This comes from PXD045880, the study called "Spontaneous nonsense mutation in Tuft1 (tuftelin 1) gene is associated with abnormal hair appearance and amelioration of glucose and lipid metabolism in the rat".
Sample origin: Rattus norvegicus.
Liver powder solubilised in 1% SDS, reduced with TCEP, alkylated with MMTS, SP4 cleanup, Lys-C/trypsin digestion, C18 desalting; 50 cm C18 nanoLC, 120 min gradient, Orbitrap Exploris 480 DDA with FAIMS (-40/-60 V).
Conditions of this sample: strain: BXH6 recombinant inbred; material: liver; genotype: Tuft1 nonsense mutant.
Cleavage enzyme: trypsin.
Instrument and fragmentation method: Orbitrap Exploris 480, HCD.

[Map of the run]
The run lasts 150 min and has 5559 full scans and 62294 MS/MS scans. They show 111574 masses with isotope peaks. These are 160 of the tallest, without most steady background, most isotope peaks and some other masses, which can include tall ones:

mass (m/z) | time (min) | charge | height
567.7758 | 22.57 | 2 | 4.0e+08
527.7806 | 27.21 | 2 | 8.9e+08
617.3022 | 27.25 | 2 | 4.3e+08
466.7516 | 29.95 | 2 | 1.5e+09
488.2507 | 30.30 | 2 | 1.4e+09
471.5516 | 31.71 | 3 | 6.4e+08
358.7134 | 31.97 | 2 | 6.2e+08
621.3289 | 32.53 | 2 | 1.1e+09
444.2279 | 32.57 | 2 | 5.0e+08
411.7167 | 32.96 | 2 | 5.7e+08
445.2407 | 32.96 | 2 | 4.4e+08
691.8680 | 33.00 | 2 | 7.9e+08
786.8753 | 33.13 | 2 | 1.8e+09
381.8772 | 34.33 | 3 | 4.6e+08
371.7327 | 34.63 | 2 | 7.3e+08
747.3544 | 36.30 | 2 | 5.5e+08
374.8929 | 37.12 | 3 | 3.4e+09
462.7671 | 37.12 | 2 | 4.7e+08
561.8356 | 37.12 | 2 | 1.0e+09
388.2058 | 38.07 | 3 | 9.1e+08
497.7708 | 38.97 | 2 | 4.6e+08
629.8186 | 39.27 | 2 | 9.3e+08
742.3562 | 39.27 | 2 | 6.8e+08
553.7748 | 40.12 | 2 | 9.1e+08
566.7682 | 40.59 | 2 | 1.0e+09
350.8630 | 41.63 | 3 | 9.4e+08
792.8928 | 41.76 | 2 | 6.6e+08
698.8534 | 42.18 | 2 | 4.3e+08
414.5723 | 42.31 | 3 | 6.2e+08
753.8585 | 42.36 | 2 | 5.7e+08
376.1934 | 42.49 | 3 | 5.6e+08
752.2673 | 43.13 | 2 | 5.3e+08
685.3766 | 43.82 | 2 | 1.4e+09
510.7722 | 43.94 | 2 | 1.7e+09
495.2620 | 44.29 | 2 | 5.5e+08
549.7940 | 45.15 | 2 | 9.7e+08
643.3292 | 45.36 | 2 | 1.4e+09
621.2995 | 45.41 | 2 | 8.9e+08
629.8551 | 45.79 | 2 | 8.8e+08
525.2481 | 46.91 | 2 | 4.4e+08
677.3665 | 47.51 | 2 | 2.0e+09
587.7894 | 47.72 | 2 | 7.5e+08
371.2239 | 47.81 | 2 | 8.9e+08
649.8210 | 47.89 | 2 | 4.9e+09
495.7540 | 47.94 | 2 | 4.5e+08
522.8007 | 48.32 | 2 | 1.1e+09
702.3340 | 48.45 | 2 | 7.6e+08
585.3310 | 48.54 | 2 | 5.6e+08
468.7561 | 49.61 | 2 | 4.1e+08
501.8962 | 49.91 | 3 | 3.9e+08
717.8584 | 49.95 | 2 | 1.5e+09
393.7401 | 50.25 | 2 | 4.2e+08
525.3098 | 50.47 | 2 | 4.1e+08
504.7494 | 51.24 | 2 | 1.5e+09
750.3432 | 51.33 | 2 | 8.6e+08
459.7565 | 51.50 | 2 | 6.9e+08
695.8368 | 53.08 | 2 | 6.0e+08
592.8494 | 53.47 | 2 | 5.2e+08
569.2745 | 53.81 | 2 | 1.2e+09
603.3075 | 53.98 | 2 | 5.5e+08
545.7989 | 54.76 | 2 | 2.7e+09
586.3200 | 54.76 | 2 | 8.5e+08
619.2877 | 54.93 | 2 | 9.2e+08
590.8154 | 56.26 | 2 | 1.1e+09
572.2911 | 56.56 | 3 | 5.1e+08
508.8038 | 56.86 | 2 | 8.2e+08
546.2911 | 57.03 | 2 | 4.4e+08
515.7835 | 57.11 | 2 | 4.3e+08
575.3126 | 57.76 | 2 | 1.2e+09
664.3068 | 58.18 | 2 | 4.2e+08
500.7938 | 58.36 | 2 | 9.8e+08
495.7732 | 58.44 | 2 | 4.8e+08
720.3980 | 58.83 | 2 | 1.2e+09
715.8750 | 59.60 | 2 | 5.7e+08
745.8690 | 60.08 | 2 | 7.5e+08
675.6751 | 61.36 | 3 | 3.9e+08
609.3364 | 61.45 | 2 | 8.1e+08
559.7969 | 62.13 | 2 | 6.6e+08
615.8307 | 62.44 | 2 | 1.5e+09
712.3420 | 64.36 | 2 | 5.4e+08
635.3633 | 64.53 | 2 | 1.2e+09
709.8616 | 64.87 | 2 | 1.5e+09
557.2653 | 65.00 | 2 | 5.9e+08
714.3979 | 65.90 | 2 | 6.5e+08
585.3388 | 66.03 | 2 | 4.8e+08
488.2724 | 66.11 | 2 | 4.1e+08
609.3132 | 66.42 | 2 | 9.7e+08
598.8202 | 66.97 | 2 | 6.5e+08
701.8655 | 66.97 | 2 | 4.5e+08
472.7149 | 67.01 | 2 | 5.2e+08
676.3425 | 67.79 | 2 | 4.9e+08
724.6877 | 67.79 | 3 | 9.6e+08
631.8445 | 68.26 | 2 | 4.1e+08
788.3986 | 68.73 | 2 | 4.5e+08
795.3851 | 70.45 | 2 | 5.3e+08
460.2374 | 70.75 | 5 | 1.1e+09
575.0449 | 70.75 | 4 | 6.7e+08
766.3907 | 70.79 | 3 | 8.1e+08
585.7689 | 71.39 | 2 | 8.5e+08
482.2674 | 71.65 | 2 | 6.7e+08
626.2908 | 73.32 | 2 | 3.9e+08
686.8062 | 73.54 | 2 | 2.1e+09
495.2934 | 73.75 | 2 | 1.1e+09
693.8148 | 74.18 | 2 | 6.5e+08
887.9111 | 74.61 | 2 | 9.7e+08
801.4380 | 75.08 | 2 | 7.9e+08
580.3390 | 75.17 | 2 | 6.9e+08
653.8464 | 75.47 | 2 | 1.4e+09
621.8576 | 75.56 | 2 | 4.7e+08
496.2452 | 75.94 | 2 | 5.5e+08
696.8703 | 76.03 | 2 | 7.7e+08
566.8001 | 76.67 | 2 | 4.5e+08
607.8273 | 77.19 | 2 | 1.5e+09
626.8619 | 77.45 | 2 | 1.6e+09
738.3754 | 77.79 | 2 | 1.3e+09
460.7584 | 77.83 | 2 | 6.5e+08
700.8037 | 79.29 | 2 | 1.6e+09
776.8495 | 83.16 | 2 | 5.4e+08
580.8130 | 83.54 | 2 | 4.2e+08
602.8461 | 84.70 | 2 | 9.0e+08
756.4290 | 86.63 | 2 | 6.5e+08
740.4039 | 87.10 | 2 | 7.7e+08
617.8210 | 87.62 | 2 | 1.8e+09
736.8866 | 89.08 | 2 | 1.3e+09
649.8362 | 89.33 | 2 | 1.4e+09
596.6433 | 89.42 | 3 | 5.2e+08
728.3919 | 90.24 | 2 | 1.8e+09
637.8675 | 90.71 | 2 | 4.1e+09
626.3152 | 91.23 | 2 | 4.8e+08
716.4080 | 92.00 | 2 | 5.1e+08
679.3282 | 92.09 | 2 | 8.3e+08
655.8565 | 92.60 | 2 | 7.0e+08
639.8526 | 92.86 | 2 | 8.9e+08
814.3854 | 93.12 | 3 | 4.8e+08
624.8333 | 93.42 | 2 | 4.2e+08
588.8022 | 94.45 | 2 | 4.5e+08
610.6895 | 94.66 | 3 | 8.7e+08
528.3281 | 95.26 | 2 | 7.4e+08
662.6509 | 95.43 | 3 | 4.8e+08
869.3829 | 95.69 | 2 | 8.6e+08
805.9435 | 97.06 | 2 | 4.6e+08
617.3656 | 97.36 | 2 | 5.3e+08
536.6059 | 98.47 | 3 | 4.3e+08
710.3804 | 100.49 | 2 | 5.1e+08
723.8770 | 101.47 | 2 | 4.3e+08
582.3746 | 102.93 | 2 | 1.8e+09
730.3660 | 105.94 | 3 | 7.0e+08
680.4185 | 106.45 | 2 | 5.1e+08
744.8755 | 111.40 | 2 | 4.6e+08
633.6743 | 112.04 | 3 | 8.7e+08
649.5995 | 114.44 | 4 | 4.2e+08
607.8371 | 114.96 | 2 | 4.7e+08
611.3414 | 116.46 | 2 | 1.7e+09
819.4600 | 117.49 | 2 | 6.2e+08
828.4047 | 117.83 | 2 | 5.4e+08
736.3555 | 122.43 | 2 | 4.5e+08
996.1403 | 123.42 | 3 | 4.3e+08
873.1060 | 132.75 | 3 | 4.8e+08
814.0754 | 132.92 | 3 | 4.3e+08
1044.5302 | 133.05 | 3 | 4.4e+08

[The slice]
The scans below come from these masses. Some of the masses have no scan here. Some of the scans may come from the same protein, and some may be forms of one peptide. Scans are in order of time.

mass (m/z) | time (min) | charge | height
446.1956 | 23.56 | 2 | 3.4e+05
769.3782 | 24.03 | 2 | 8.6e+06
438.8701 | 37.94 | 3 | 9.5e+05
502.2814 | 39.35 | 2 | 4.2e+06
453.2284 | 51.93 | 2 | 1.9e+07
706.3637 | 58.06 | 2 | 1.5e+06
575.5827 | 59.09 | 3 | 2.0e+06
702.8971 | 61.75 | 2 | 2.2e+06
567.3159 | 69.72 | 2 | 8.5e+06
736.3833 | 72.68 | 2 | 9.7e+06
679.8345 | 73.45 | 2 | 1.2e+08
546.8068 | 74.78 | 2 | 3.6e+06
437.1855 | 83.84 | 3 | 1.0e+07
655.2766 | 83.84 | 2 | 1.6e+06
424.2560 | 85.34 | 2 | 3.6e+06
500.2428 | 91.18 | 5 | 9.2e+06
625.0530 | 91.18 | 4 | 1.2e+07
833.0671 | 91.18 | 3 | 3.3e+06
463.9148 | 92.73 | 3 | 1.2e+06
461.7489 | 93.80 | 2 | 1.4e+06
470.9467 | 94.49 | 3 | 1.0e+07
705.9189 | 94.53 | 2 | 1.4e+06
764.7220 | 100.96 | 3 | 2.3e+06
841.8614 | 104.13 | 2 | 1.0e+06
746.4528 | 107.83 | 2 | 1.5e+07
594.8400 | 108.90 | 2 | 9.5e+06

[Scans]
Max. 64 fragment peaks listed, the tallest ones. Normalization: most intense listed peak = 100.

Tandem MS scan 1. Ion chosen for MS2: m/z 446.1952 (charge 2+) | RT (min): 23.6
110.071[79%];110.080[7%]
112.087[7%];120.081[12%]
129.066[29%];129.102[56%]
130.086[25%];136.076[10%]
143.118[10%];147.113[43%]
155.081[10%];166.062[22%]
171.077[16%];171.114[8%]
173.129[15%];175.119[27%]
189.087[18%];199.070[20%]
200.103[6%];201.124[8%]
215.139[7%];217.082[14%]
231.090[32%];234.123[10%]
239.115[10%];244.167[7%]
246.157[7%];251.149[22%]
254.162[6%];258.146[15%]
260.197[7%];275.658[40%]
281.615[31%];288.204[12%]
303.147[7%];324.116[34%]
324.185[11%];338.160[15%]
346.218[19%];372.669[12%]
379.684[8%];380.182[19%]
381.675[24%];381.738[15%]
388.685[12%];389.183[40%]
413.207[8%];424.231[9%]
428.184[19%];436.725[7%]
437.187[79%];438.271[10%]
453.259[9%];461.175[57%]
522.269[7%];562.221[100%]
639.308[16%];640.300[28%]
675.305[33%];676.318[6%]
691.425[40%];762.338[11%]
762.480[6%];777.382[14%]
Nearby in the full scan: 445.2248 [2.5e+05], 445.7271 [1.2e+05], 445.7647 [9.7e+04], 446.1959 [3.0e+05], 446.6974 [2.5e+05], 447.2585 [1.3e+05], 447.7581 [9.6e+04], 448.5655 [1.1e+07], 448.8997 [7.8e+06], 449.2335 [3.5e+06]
Peptide candidates:
- ESLTHC[Methylthio]R - near certain, 99%
Protein: Collectin sub-family member 10 (C-type lectin) (Predicted) (Colec10, A6HRF8)
Explained peaks: 175.119 y1+ +R, 324.116 y2+ +C[Methylthio], 461.175 y3+ +H, 562.221 y4+ +T, 281.615 y4++, 675.305 y5+ +L, 338.160 y5++, 762.338 y6+ +S, 381.675 y6++, 217.082 b2+ +ES, 372.669 y6-H2O++, 199.070 b2-H2O+, 413.207 b4-H2O+, 189.087 a2+, 437.187 p-H2O++, 173.129 internal SL-CO, 201.124 internal SL, 215.139 internal LT, 239.115 internal TH, 110.071 Imm-H, 112.087 Imm-R-NH3

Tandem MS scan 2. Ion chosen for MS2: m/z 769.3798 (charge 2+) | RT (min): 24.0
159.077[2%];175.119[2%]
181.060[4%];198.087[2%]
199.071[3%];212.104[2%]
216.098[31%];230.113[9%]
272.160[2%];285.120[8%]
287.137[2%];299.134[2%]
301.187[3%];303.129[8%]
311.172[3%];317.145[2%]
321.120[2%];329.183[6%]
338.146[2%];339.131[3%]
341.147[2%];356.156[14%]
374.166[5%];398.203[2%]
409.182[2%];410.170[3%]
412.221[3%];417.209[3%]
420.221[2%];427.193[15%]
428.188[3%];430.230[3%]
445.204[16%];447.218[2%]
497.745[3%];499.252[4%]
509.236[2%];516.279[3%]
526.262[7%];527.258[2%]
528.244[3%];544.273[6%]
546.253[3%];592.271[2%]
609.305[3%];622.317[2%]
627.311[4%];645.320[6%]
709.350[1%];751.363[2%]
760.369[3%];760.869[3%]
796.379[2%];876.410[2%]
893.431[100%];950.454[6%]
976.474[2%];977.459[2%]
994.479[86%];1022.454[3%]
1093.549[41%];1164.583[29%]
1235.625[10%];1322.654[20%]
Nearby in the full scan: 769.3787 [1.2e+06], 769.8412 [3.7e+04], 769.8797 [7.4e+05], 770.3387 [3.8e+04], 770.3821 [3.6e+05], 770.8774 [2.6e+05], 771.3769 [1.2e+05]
Peptide candidates:
- SQSAAVTPSSTTSSAR - near certain, 99%
Protein: Proteasomal ubiquitin receptor ADRM1 (Adrm1, Q9JMB5)
Explained peaks: 175.119 y1+ +R, 420.221 y4+ +SSA, 622.317 y6+ +TT, 709.350 y7+ +S, 796.379 y8+ +S, 893.431 y9+ +P, 447.218 y9++, 994.479 y10+ +T, 497.745 y10++, 1093.549 y11+ +V, 1164.583 y12+ +A, 1235.625 y13+ +A, 1322.654 y14+ +S, 216.098 b2+ +SQ, 303.129 b3+ +S, 374.166 b4+ +A, 445.204 b5+ +A, 544.273 b6+ +V, 645.320 b7+ +T, 876.410 y9-NH3+, 976.474 y10-H2O+, 977.459 y10-NH3+, 609.305 y13-H2O++, 198.087 b2-H2O+, 199.071 b2-NH3+, 285.120 b3-H2O+, 356.156 b4-H2O+, 427.193 b5-H2O+, 526.262 b6-H2O+, 627.311 b7-H2O+, 417.209 a5+, 516.279 a6+, 760.369 p-H2O++, 760.869 p-NH3++, 159.077 internal SA, 212.104 internal SAA-H2O, 230.113 internal SAA, 272.160 internal AVT, 287.137 internal QSA, 329.183 internal SAAV

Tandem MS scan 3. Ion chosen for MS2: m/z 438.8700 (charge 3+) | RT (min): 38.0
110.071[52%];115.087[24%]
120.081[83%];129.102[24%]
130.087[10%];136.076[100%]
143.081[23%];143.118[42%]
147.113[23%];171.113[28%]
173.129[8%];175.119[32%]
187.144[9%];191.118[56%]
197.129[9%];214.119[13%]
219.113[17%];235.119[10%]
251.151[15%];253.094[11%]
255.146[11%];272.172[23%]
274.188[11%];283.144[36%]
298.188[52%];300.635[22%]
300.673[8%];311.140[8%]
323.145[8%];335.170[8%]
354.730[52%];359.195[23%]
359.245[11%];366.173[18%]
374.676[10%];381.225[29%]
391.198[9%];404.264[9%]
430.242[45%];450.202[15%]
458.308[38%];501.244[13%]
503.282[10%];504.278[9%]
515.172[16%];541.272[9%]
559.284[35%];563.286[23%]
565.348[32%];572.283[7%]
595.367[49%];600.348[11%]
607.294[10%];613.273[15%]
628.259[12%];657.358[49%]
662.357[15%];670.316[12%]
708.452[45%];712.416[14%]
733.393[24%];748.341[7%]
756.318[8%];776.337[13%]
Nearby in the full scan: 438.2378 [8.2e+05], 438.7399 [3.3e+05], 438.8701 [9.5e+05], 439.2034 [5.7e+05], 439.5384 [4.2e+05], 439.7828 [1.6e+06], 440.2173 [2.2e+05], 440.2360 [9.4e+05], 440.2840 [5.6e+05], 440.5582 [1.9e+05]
Peptide candidates:
- LDHC[Methylthio]LQEASPR - near certain, 99%
Protein: GH3 domain containing (Ghdc, D3ZX06)
Explained peaks: 175.119 y1+ +R, 272.172 y2+ +P, 430.242 y4+ +AS, 559.284 y5+ +E, 366.173 b3+ +LDH, 515.172 b4+ +C[Methylthio], 628.259 b5+ +L, 756.318 b6+ +Q, 255.146 y2-NH3+, 541.272 y5-H2O+, 670.316 y6-NH3+, 335.170 y6-H2O++, 110.071 Imm-H

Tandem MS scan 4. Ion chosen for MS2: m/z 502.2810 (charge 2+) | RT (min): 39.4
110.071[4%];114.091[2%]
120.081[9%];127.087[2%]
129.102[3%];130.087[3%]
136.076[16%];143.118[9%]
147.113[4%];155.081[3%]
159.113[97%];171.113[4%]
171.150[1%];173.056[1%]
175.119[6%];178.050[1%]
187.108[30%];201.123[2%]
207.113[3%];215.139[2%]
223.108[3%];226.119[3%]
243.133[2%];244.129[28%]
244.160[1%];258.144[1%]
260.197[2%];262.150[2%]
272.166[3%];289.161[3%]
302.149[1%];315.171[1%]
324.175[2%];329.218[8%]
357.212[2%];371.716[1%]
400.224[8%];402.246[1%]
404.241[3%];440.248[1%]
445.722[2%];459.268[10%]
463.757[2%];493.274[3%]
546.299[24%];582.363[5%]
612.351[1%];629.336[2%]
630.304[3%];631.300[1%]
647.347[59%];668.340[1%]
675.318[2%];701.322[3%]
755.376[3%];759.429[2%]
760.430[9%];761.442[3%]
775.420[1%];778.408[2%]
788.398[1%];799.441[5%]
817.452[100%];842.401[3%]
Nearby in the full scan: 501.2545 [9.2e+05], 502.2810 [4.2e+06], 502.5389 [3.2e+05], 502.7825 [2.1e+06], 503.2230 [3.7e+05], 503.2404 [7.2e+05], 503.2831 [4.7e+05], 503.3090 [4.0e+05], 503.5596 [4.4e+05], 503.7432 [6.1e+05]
Peptide candidates:
- SVGLTSGINR - near certain, 99%
Protein: Peroxisomal membrane protein 11A (Pex11a, O70597)
Explained peaks: 175.119 y1+ +R, 289.161 y2+ +N, 402.246 y3+ +I, 459.268 y4+ +G, 546.299 y5+ +S, 647.347 y6+ +T, 324.175 y6++, 760.430 y7+ +L, 817.452 y8+ +G, 187.108 b2+ +SV, 244.129 b3+ +G, 357.212 b4+ +L, 629.336 y6-H2O+, 315.171 y6-H2O++, 371.716 y7-H2O++, 799.441 y8-H2O+, 400.224 y8-H2O++, 226.119 b3-H2O+, 440.248 b5-H2O+, 159.113 a2+, 329.218 a4+, 493.274 p-H2O++, 143.118 internal GL-CO, 171.113 internal GL, 215.139 internal LT, 258.144 internal SGI

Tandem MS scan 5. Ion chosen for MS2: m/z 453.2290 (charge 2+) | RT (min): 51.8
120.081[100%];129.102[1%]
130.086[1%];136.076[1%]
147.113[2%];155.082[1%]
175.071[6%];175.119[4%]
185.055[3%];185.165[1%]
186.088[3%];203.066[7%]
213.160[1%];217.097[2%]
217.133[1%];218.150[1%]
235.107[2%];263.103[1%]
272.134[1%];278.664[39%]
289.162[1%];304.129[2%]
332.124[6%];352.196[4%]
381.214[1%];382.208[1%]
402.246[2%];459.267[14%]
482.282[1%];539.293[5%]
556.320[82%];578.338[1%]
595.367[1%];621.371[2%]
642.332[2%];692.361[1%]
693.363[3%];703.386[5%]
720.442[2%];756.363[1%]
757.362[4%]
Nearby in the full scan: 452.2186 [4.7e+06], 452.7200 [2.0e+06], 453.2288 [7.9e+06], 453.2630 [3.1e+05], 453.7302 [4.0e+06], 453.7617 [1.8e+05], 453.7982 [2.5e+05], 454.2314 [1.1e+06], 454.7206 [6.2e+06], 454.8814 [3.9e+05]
Peptide candidates:
- DSFPGLNR - near certain, 99%
Protein: Flavin-containing monooxygenase 3 (Fmo3, Q9EQ76)
Explained peaks: 175.119 y1+ +R, 289.162 y2+ +N, 402.246 y3+ +L, 459.267 y4+ +G, 556.320 y5+ +P, 278.664 y5++, 703.386 y6+ +F, 352.196 y6++, 203.066 b2+ +DS, 272.134 y2-NH3+, 539.293 y5-NH3+, 185.055 b2-H2O+, 332.124 b3-H2O+, 175.071 a2+, 155.082 internal PG, 217.097 internal SF-H2O, 235.107 internal SF, 382.208 internal PGLN, 120.081 Imm-F

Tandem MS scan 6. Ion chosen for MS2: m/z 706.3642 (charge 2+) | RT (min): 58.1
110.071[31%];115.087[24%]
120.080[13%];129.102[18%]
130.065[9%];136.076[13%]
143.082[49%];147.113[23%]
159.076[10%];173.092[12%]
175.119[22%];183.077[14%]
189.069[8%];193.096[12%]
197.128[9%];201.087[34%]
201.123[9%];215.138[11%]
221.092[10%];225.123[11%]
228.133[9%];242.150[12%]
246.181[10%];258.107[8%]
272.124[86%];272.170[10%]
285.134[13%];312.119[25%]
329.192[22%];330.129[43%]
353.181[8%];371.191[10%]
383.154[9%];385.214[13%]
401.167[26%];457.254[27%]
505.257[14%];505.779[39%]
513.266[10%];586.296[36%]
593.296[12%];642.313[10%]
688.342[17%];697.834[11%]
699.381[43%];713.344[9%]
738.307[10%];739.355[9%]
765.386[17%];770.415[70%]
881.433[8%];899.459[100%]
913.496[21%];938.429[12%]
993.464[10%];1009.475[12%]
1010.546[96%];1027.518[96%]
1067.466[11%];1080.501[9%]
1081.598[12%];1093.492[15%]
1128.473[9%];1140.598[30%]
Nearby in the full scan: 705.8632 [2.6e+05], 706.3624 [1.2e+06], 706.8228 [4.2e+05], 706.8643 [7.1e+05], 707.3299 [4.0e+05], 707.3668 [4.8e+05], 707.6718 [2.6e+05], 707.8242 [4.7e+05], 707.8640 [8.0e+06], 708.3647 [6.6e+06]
Peptide candidates:
- AAELQEALEQGPR - near certain, 99%
Protein: GH3 domain containing (Ghdc, D3ZX06)
Explained peaks: 175.119 y1+ +R, 272.170 y2+ +P, 329.192 y3+ +G, 457.254 y4+ +Q, 586.296 y5+ +E, 699.381 y6+ +L, 770.415 y7+ +A, 899.459 y8+ +E, 1027.518 y9+ +Q, 1140.598 y10+ +L, 143.082 b2+ +AA, 272.124 b3+ +E, 385.214 b4+ +L, 513.266 b5+ +Q, 642.313 b6+ +E, 713.344 b7+ +A, 881.433 y8-H2O+, 505.257 y9-H2O++, 115.087 a2+, 173.092 internal AE-CO, 183.077 internal AE-H2O, 201.087 internal AE, 242.150 internal LQ, 258.107 internal QE, 353.181 internal ELQ-H2O, 371.191 internal ELQ

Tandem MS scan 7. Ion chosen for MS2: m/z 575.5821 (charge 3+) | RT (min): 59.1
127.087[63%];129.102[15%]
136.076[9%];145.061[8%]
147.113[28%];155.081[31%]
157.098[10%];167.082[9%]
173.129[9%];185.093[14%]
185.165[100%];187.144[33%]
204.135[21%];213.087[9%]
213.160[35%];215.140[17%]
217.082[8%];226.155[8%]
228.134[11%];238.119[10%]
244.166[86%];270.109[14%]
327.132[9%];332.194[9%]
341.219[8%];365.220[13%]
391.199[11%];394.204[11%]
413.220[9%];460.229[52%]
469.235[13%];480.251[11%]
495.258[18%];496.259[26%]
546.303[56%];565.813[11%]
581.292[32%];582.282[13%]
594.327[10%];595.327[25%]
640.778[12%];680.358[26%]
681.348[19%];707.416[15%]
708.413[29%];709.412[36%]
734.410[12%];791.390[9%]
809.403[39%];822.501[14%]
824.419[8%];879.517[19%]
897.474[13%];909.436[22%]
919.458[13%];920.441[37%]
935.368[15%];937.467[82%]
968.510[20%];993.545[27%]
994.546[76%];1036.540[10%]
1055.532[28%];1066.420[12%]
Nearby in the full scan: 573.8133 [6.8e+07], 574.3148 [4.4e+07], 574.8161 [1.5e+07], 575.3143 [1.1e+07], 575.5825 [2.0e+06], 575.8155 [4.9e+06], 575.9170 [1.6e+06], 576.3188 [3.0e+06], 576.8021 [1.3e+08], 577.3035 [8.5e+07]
Peptide candidates:
- EDTVTLMC[Methylthio]EGTHNTK - very likely, 90%
Protein: Low affinity immunoglobulin gamma Fc region receptor II (Fcgr2, Q63203)
Explained peaks: 147.113 y1+ +K, 935.368 y8+, 1066.420 y9+ +M, 640.778 y11++ +TL, 129.102 y1-H2O+, 217.082 a2+

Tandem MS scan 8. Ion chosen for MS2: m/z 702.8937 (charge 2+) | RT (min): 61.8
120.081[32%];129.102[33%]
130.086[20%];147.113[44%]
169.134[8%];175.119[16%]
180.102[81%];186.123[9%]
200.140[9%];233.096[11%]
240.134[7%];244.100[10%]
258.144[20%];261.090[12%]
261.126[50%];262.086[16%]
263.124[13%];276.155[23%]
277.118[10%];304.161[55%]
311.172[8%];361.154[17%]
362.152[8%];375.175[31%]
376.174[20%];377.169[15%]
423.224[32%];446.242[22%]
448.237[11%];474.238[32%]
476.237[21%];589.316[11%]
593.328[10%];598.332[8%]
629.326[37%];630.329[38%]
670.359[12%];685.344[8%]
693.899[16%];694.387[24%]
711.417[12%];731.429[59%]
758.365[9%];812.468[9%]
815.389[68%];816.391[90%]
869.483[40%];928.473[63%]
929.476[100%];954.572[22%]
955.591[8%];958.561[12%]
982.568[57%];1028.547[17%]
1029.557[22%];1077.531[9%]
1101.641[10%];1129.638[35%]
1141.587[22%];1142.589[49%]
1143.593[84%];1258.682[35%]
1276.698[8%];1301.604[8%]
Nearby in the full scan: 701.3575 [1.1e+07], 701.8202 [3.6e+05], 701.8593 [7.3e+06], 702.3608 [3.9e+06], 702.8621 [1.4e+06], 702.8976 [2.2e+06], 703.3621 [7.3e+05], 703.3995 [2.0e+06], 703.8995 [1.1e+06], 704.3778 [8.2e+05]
Peptide candidates:
- VRNEVLTGIFEK - near certain, 99%
Protein: Steroid 17-alpha-hydroxylase/17,20 lyase (Cyp17a1, P11715)
Explained peaks: 147.113 y1+ +K, 276.155 y2+ +E, 423.224 y3+ +F, 593.328 y5+ +GI, 694.387 y6+ +T, 598.332 b5+, 711.417 b6+ +L, 812.468 b7+ +T, 869.483 b8+ +G, 982.568 b9+ +I, 1129.638 b10+ +F, 1258.682 b11+ +E, 129.102 y1-H2O+, 130.086 y1-NH3+, 258.144 y2-H2O+, 954.572 a9+, 1101.641 a10+, 693.899 p-H2O++, 120.081 Imm-F

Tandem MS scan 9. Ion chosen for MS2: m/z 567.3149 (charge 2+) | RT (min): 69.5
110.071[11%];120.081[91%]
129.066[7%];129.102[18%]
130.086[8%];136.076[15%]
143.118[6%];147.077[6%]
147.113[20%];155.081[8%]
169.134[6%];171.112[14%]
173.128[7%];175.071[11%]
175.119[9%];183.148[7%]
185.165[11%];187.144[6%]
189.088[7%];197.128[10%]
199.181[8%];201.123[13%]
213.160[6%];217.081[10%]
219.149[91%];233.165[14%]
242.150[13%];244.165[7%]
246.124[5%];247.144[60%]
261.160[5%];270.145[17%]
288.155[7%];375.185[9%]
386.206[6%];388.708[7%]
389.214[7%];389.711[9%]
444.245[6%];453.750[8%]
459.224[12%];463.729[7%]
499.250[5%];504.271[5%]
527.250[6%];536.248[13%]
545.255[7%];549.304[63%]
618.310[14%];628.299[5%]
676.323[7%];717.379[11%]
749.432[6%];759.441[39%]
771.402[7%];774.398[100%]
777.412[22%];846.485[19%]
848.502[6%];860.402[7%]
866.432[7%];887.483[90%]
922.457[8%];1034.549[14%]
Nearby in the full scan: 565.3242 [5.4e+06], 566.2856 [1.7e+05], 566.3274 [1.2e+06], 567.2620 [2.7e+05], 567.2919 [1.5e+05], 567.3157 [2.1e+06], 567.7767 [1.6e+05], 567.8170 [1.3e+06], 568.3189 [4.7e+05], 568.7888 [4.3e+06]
Peptide candidates:
- VFIGVNDLEK - near certain, 99%
Protein: Collectin sub-family member 10 (C-type lectin) (Predicted) (Colec10, A6HRF8)
Explained peaks: 147.113 y1+ +K, 504.271 y4+ +DLE, 618.310 y5+ +N, 717.379 y6+ +V, 774.398 y7+ +G, 887.483 y8+ +I, 444.245 y8++, 1034.549 y9+ +F, 247.144 b2+ +VF, 129.102 y1-H2O+, 130.086 y1-NH3+, 219.149 a2+, 143.118 internal IG-CO, 171.112 internal IG, 233.165 internal FI-CO, 261.160 internal FI, 120.081 Imm-F

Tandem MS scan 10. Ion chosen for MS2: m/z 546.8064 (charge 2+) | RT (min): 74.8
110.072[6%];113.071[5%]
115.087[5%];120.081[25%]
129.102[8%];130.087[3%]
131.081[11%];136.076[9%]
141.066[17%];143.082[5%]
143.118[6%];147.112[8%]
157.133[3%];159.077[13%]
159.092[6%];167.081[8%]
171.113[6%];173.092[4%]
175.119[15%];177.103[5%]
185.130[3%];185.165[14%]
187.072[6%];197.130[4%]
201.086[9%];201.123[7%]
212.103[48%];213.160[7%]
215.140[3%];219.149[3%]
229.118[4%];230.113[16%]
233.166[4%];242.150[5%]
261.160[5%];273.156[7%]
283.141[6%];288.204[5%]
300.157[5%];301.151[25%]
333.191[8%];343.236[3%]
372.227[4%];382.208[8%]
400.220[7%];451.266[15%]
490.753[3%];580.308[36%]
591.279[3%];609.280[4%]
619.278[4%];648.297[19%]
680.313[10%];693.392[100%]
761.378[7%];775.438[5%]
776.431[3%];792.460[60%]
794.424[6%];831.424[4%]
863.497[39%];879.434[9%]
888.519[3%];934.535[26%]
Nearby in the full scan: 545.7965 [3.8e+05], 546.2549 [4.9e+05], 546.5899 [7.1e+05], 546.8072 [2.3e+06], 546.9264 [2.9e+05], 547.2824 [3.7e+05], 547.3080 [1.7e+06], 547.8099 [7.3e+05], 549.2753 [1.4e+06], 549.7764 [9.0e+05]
Peptide candidates:
- GTAAVLEYLR - near certain, 99%
Protein: Leucine rich repeat containing 40 (Lrrc40, A0A8I6GL58)
Explained peaks: 175.119 y1+ +R, 288.204 y2+ +L, 451.266 y3+ +Y, 580.308 y4+ +E, 693.392 y5+ +L, 792.460 y6+ +V, 863.497 y7+ +A, 934.535 y8+ +A, 159.077 b2+ +GT, 230.113 b3+ +A, 301.151 b4+ +A, 400.220 b5+ +V, 775.438 y6-NH3+, 141.066 b2-H2O+, 212.103 b3-H2O+, 283.141 b4-H2O+, 382.208 b5-H2O+, 131.081 a2+, 273.156 a4+, 372.227 a5+, 115.087 internal AA-CO, 143.082 internal AA, 143.118 internal AV-CO, 171.113 internal AV, 173.092 internal TA, 185.165 internal VL-CO, 213.160 internal VL, 242.150 internal AAV, 136.076 Imm-Y

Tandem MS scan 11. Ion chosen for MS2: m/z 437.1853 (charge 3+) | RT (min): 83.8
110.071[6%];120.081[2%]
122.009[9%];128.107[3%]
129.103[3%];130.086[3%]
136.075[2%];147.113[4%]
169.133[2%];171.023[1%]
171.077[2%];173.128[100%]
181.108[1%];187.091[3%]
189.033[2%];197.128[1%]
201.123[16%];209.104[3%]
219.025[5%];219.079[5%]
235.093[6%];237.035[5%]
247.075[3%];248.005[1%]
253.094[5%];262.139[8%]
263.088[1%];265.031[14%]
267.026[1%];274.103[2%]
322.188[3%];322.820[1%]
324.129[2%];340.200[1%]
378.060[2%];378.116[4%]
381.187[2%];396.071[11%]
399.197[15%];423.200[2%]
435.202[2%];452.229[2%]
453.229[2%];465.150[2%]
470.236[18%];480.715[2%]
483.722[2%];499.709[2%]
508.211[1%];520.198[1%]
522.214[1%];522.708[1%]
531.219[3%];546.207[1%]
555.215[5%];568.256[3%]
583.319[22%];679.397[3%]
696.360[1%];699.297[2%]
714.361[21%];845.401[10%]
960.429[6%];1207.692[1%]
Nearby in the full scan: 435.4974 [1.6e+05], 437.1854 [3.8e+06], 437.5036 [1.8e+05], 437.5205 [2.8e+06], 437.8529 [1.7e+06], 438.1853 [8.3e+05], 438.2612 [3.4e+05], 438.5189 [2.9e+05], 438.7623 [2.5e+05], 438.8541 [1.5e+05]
Peptide candidates:
- SLC[Methylthio]DMMLAHDK - near certain, 99%
Protein: Steroid 17-alpha-hydroxylase/17,20 lyase (Cyp17a1, P11715)
Explained peaks: 147.113 y1+ +K, 262.139 y2+ +D, 399.197 y3+ +H, 470.236 y4+ +A, 583.319 y5+ +L, 714.361 y6+ +M, 845.401 y7+ +M, 423.200 y7++, 960.429 y8+ +D, 480.715 y8++, 555.215 y9++ +C[Methylthio], 201.123 b2+ +SL, 465.150 b4+ +C[Methylthio]D, 129.103 y1-H2O+, 130.086 y1-NH3+, 381.187 y3-H2O+, 452.229 y4-H2O+, 546.207 y9-H2O++, 173.128 a2+, 181.108 internal AH-CO, 209.104 internal AH, 219.079 internal DM-CO, 235.093 internal LC[Methylthio]-CO, 237.035 internal C[Methylthio]D-CO, 247.075 internal DM, 253.094 internal HD, 263.088 internal LC[Methylthio], 265.031 internal C[Methylthio]D, 322.188 internal LAH, 324.129 internal AHD, 378.116 internal LC[Methylthio]D, 396.071 internal C[Methylthio]DM, 453.229 internal MLAH, 110.071 Imm-H

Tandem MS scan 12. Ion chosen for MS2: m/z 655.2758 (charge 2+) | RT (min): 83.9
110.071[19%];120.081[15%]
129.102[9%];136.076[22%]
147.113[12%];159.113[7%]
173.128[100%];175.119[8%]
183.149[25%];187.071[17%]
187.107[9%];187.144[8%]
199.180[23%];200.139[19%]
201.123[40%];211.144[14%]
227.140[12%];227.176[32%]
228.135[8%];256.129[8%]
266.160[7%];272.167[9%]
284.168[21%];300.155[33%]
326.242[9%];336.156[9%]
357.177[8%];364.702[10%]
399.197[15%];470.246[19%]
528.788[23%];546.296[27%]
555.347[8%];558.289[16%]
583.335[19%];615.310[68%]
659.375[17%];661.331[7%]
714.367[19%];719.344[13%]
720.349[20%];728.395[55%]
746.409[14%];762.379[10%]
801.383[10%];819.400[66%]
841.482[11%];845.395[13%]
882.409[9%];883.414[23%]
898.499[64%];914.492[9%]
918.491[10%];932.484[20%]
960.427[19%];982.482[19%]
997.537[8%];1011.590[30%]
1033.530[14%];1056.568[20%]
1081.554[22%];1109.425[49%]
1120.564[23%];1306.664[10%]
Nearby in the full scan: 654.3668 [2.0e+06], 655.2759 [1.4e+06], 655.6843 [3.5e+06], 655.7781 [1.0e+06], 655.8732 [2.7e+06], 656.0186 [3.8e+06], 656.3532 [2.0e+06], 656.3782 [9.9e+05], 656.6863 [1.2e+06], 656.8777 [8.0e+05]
Same neutral mass as scan 11, at another charge and at about the same time. Recurring here: that scan's b2+, y1+, y3+, y6+, y7+ and y8+.
Peptide candidates:
- SLC[Methylthio]DMMLAHDK - very likely, 95%
Protein: Steroid 17-alpha-hydroxylase/17,20 lyase (Cyp17a1, P11715)
Explained peaks: 147.113 y1+ +K, 399.197 y3+ +HD, 714.367 y6+ +MLA, 845.395 y7+ +M, 960.427 y8+ +D, 1109.425 y9+ +C[Methylthio], 201.123 b2+ +SL, 129.102 y1-H2O+, 173.128 a2+, 110.071 Imm-H
Further peaks fit a co-eluting peptide: GEILGLLGPEGAGK, 2+, precursor 655.87. Ions: 187.071 b2+, 300.155 b3+, 558.289 y6+, 615.310 y7+, 728.395 y8+, 841.482 y9+, 898.499 y10+

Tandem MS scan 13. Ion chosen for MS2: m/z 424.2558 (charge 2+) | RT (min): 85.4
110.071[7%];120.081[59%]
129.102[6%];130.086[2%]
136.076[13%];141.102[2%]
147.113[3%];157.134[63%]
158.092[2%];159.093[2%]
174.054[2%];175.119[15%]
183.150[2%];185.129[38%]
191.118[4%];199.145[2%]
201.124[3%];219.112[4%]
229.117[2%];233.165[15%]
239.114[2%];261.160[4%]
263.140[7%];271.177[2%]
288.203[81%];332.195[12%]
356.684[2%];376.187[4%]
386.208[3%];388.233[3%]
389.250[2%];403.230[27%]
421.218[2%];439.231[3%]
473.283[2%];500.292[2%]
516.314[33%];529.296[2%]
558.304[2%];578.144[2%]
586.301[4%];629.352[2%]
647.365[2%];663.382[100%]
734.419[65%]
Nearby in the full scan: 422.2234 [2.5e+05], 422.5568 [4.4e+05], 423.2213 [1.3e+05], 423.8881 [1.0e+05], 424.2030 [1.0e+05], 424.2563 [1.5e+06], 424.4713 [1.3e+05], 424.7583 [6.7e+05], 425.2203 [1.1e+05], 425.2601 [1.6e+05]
Peptide candidates:
- LAFLDLR - very likely, 95%
Protein: Leucine rich repeat containing 40 (Lrrc40, A0A8I6GL58)
Explained peaks: 175.119 y1+ +R, 288.203 y2+ +L, 403.230 y3+ +D, 516.314 y4+ +L, 663.382 y5+ +F, 734.419 y6+ +A, 185.129 b2+ +LA, 332.195 b3+ +F, 158.092 y1-NH3+, 271.177 y2-NH3+, 386.208 y3-NH3+, 157.134 a2+, 191.118 internal AF-CO, 201.124 internal LD-CO, 219.112 internal AF, 229.117 internal LD, 233.165 internal FL-CO, 261.160 internal FL, 376.187 internal FLD, 120.081 Imm-F

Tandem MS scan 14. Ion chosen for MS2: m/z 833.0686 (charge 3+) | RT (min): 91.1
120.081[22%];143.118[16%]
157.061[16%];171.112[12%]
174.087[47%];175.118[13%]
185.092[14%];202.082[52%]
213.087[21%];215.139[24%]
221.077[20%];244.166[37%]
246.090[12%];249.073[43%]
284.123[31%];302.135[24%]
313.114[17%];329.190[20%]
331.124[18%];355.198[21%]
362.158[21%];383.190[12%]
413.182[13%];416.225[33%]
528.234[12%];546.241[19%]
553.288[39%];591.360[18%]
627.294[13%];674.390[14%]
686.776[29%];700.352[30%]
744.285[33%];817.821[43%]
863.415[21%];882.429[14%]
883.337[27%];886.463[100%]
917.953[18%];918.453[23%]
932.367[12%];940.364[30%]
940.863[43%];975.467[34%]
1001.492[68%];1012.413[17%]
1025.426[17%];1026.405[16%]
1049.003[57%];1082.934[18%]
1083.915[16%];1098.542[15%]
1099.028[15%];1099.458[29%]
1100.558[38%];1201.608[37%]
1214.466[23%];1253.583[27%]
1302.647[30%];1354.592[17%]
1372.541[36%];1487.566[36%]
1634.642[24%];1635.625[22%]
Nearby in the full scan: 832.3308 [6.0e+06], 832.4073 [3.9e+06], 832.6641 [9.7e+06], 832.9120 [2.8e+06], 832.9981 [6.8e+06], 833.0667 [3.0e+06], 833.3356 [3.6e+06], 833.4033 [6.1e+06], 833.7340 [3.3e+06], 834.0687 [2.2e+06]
Peptide candidates:
- ETAVFDAVMIC[Methylthio]SGHHVYPHLPK - very likely, 90%
Protein: Flavin-containing monooxygenase 3 (Fmo3, Q9EQ76)
Explained peaks: 244.166 y2+ +PK, 591.360 y5+ +PHL, 882.429 y15++, 917.953 y16++ +A, 975.467 y17++ +D, 1049.003 y18++ +F, 1098.542 y19++ +V, 302.135 b3+ +ETA, 213.087 b2-H2O+, 284.123 b3-H2O+, 383.190 b4-H2O+, 120.081 Imm-F, 918.453 y16++ isotope

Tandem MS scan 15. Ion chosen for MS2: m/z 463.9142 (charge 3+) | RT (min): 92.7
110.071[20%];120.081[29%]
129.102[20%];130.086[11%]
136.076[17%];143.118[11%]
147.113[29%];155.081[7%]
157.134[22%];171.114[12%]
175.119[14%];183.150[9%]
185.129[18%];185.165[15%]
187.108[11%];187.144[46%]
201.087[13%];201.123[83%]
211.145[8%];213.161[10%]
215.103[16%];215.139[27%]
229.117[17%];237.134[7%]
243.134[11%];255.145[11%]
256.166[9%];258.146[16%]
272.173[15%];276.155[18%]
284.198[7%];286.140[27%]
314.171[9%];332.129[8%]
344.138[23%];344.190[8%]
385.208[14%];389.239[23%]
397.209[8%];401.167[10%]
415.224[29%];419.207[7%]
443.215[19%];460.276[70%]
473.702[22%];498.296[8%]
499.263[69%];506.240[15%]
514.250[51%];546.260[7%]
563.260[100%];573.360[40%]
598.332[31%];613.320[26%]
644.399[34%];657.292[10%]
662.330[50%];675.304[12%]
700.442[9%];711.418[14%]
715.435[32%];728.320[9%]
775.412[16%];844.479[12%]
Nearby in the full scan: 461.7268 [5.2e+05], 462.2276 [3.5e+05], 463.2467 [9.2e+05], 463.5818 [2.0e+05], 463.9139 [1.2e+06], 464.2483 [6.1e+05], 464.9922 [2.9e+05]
Peptide candidates:
- TLEAMEAALALEK - near certain, 99%
Protein: Ferritin light chain 1 (Ftl1, P02793) (or a close relative)
Explained peaks: 147.113 y1+ +K, 276.155 y2+ +E, 389.239 y3+ +L, 460.276 y4+ +A, 573.360 y5+ +L, 644.399 y6+ +A, 715.435 y7+ +A, 844.479 y8+ +E, 215.139 b2+ +TL, 546.260 b5+ +EAM, 675.304 b6+ +E, 129.102 y1-H2O+, 130.086 y1-NH3+, 258.146 y2-H2O+, 397.209 b4-H2O+, 657.292 b6-H2O+, 187.144 a2+, 256.166 internal AAL, 314.171 internal LEA, 332.129 internal EAM, 385.208 internal EAAL

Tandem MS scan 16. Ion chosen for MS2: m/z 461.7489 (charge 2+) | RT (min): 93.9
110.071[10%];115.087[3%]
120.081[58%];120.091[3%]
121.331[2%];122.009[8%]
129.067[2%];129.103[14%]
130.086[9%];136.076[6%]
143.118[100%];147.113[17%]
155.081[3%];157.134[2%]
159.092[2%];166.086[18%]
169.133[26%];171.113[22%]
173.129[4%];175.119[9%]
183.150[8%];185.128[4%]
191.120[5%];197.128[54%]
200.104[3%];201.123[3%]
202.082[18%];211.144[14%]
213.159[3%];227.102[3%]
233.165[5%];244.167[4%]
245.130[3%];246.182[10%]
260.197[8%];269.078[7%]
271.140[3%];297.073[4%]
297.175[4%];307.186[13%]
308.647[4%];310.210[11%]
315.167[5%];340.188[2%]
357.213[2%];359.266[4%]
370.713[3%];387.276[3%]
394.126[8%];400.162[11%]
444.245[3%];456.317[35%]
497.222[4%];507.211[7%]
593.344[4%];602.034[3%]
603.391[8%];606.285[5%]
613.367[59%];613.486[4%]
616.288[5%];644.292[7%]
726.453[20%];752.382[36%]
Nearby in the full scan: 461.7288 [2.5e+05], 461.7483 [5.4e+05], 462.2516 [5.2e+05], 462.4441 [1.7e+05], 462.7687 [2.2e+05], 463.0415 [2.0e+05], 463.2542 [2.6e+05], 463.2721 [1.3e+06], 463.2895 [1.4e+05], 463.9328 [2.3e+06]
Peptide candidates:
- GLC[Methylthio]FPLVK - near certain, 99%
Protein: Adenosine 3'-phospho 5'-phosphosulfate transporter 1 (Slc35b2, F7FLA1)
Explained peaks: 147.113 y1+ +K, 246.182 y2+ +V, 359.266 y3+ +L, 456.317 y4+ +P, 603.391 y5+ +F, 752.382 y6+ +C[Methylthio], 171.113 b2+ +GL, 129.103 y1-H2O+, 130.086 y1-NH3+, 143.118 a2+, 183.150 internal PL-CO, 211.144 internal PL, 213.159 internal LV, 245.130 internal FP, 269.078 internal C[Methylthio]F-CO, 297.073 internal C[Methylthio]F, 310.210 internal PLV, 394.126 internal C[Methylthio]FP, 507.211 internal LC[Methylthio]FP, 120.081 Imm-F

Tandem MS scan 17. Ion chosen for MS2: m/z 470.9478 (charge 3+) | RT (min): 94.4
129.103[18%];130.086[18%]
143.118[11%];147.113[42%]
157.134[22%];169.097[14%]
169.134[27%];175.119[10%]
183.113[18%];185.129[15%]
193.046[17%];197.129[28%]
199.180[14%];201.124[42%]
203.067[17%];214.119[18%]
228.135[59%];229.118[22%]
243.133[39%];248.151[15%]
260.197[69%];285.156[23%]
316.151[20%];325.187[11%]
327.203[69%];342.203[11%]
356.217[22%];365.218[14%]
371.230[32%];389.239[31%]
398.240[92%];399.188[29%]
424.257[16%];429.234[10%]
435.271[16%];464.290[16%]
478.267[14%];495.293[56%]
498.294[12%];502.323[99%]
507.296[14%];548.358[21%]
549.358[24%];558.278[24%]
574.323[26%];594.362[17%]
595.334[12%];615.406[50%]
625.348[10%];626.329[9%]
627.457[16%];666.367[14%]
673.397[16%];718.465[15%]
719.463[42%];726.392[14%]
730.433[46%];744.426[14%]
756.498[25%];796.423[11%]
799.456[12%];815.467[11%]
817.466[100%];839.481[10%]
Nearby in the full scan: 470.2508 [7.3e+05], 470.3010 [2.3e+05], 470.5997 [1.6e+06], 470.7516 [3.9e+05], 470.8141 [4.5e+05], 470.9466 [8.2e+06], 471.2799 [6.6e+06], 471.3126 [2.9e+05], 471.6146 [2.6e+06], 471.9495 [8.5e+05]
Peptide candidates:
- LNVAPVSDIIEIK - near certain, 99%
Protein: Electron transfer flavoprotein subunit alpha, mitochondrial (Etfa, P13803)
Explained peaks: 147.113 y1+ +K, 260.197 y2+ +I, 389.239 y3+ +E, 502.323 y4+ +I, 615.406 y5+ +I, 730.433 y6+ +D, 817.466 y7+ +S, 507.296 y9++ +PV, 228.135 b2+ +LN, 327.203 b3+ +V, 398.240 b4+ +A, 495.293 b5+ +P, 594.362 b6+ +V, 796.423 b8+ +SD, 129.103 y1-H2O+, 130.086 y1-NH3+, 371.230 y3-H2O+, 799.456 y7-H2O+, 498.294 y9-H2O++, 478.267 b5-NH3+, 169.097 internal AP, 169.134 internal PV-CO, 197.129 internal PV, 201.124 internal DI-CO, 203.067 internal SD, 214.119 internal NV, 229.118 internal DI, 243.133 internal IE, 285.156 internal NVA, 316.151 internal SDI, 342.203 internal DII, 356.217 internal IIE, 399.188 internal PVSD, 429.234 internal SDII

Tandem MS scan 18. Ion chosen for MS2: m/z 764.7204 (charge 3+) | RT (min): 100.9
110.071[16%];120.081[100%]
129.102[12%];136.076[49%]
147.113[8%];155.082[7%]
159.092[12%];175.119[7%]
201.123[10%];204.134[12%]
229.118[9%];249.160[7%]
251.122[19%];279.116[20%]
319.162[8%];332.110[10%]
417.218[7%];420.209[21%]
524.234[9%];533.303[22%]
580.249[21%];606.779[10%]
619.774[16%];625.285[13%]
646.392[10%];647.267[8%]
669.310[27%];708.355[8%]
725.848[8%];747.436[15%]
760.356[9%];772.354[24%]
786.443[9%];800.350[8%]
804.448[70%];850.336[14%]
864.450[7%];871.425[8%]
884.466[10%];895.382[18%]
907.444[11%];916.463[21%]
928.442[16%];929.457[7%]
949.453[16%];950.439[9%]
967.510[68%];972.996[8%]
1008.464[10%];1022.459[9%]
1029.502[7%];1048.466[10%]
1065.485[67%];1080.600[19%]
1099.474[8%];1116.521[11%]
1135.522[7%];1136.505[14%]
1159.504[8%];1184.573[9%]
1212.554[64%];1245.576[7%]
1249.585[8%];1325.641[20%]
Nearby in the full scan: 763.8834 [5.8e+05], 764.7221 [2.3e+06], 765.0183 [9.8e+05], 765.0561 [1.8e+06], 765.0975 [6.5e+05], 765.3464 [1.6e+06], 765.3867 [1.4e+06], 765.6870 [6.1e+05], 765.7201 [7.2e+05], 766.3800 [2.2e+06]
Peptide candidates:
- ISHPESEDLGFLYGTILTDGK - near certain, 99%
Protein: trans-L-3-hydroxyproline dehydratase (L3hypdh, A6HC29)
Explained peaks: 147.113 y1+ +K, 204.134 y2+ +G, 319.162 y3+ +D, 420.209 y4+ +T, 804.448 y8+, 967.510 y9+ +Y, 1080.600 y10+ +L, 929.457 y17++, 201.123 b2+ +IS, 895.382 b8+, 1008.464 b9+ +L, 1065.485 b10+ +G, 1212.554 b11+ +F, 606.779 b11++, 1325.641 b12+ +L, 129.102 y1-H2O+, 786.443 y8-H2O+, 871.425 b16-H2O++, 229.118 internal DL, 332.110 internal SED, 110.071 Imm-H, 120.081 Imm-F, 136.076 Imm-Y

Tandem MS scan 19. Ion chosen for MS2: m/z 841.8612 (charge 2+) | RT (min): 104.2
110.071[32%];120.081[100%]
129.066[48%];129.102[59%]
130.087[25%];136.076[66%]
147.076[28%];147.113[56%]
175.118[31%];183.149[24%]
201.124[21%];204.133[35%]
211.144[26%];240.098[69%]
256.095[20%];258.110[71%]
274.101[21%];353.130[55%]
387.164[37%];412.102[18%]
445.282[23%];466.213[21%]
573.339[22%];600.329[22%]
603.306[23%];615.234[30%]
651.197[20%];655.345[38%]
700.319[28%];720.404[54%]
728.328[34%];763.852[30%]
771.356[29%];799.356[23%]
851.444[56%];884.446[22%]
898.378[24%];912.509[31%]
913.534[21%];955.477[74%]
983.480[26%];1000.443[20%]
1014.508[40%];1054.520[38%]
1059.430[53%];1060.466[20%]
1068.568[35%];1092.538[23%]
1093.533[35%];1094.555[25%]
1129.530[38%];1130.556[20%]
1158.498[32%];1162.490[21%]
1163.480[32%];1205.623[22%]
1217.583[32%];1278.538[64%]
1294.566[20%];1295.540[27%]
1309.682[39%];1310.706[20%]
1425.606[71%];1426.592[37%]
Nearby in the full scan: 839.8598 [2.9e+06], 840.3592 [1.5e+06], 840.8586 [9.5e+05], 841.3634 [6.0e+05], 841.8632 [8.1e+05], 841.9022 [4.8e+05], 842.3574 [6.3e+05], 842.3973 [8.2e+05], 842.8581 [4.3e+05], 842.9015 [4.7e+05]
Peptide candidates:
- EQFC[Methylthio]DYMFQQAVK - near certain, 99%
Protein: Protein pelota homolog (Pelo, Q5XIP1)
Explained peaks: 147.113 y1+ +K, 445.282 y4+ +QAV, 573.339 y5+ +Q, 720.404 y6+ +F, 851.444 y7+ +M, 1014.508 y8+ +Y, 1129.530 y9+ +D, 1278.538 y10+ +C[Methylthio], 1425.606 y11+ +F, 258.110 b2+ +EQ, 129.102 y1-H2O+, 130.087 y1-NH3+, 240.098 b2-H2O+, 387.164 b3-H2O+, 651.197 b5-H2O+, 412.102 internal FC[Methylthio]D, 120.081 Imm-F, 136.076 Imm-Y

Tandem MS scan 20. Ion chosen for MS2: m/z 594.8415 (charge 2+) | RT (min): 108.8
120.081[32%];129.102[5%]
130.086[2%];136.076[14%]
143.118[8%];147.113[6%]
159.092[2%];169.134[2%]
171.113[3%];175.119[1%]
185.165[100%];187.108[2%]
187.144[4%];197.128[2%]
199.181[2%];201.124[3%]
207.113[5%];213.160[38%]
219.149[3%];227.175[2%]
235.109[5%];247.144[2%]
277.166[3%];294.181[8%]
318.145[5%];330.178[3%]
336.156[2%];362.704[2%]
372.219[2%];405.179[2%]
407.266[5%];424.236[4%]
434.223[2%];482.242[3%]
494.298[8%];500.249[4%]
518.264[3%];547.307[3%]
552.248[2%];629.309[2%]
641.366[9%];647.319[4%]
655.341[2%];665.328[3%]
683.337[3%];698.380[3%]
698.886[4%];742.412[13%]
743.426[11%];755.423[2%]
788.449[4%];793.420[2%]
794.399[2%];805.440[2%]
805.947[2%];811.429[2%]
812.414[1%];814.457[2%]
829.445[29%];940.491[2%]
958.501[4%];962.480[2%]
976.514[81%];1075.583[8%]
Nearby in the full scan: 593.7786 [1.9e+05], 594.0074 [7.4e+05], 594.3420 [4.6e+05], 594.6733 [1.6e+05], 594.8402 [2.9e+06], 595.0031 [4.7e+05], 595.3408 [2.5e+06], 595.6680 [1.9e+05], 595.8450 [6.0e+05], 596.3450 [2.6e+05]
Peptide candidates:
- LVFSTFSLFK - near certain, 99%
Protein: Steroid 17-alpha-hydroxylase/17,20 lyase (Cyp17a1, P11715)
Explained peaks: 147.113 y1+ +K, 294.181 y2+ +F, 407.266 y3+ +L, 494.298 y4+ +S, 641.366 y5+ +F, 742.412 y6+ +T, 829.445 y7+ +S, 976.514 y8+ +F, 1075.583 y9+ +V, 213.160 b2+ +LV, 129.102 y1-H2O+, 130.086 y1-NH3+, 362.704 y6-H2O++, 811.429 y7-H2O+, 812.414 y7-NH3+, 958.501 y8-H2O+, 185.165 a2+, 201.124 internal SL, 207.113 internal FS-CO, 219.149 internal VF-CO, 235.109 internal FS, 247.144 internal VF, 318.145 internal FST-H2O, 336.156 internal FST, 120.081 Imm-F

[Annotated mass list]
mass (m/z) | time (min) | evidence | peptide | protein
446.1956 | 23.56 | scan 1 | ESLTHC[Methylthio]R | Colec10
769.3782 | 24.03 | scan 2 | SQSAAVTPSSTTSSAR | Adrm1
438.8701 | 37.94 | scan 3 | LDHC[Methylthio]LQEASPR | Ghdc
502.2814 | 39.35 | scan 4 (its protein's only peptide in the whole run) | SVGLTSGINR | Pex11a (rests on one peptide)
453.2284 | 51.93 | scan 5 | DSFPGLNR | Fmo3
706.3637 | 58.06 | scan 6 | AAELQEALEQGPR | Ghdc
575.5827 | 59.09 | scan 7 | EDTVTLMC[Methylthio]EGTHNTK | Fcgr2
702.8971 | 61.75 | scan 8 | VRNEVLTGIFEK | Cyp17a1
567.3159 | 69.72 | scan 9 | VFIGVNDLEK | Colec10
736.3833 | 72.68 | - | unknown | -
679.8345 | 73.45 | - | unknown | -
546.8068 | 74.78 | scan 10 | GTAAVLEYLR | Lrrc40
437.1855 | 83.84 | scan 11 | SLC[Methylthio]DMMLAHDK | Cyp17a1
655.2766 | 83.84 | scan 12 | SLC[Methylthio]DMMLAHDK | Cyp17a1
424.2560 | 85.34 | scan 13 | LAFLDLR | Lrrc40
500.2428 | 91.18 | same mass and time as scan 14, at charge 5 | ETAVFDAVMIC[Methylthio]SGHHVYPHLPK | Fmo3
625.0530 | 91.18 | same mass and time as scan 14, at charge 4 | ETAVFDAVMIC[Methylthio]SGHHVYPHLPK | Fmo3
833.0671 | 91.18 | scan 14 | ETAVFDAVMIC[Methylthio]SGHHVYPHLPK | Fmo3
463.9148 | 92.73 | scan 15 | TLEAMEAALALEK | Ftl1 (or a close relative)
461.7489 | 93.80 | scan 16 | GLC[Methylthio]FPLVK | Slc35b2
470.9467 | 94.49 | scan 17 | LNVAPVSDIIEIK | Etfa
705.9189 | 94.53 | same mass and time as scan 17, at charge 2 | LNVAPVSDIIEIK | Etfa
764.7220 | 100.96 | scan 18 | ISHPESEDLGFLYGTILTDGK | L3hypdh
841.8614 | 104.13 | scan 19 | EQFC[Methylthio]DYMFQQAVK | Pelo
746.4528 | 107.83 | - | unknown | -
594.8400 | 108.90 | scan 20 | LVFSTFSLFK | Cyp17a1

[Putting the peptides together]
- Scans 1 and 9: 2 peptides of Collectin sub-family member 10 (C-type lectin) (Predicted) (Colec10, A6HRF8). These scans cover residues 171-177 and 207-216 of its 277 residues.
- Scans 3 and 6: 2 peptides of GH3 domain containing (Ghdc, D3ZX06). These scans cover residues 235-247 and 457-467 of its 527 residues.
- Scans 5 and 14: 2 peptides of Flavin-containing monooxygenase 3 (Fmo3, Q9EQ76). These scans cover residues 136-165 of its 531 residues.
- Scans 8, 11, 12 and 20: 3 peptides of Steroid 17-alpha-hydroxylase/17,20 lyase (Cyp17a1, P11715). These scans cover residues 127-136, 151-161 and 237-248 of its 507 residues.
- Scans 10 and 13: 2 peptides of Leucine rich repeat containing 40 (Lrrc40, A0A8I6GL58). These scans cover residues 474-480 and 588-597 of its 602 residues.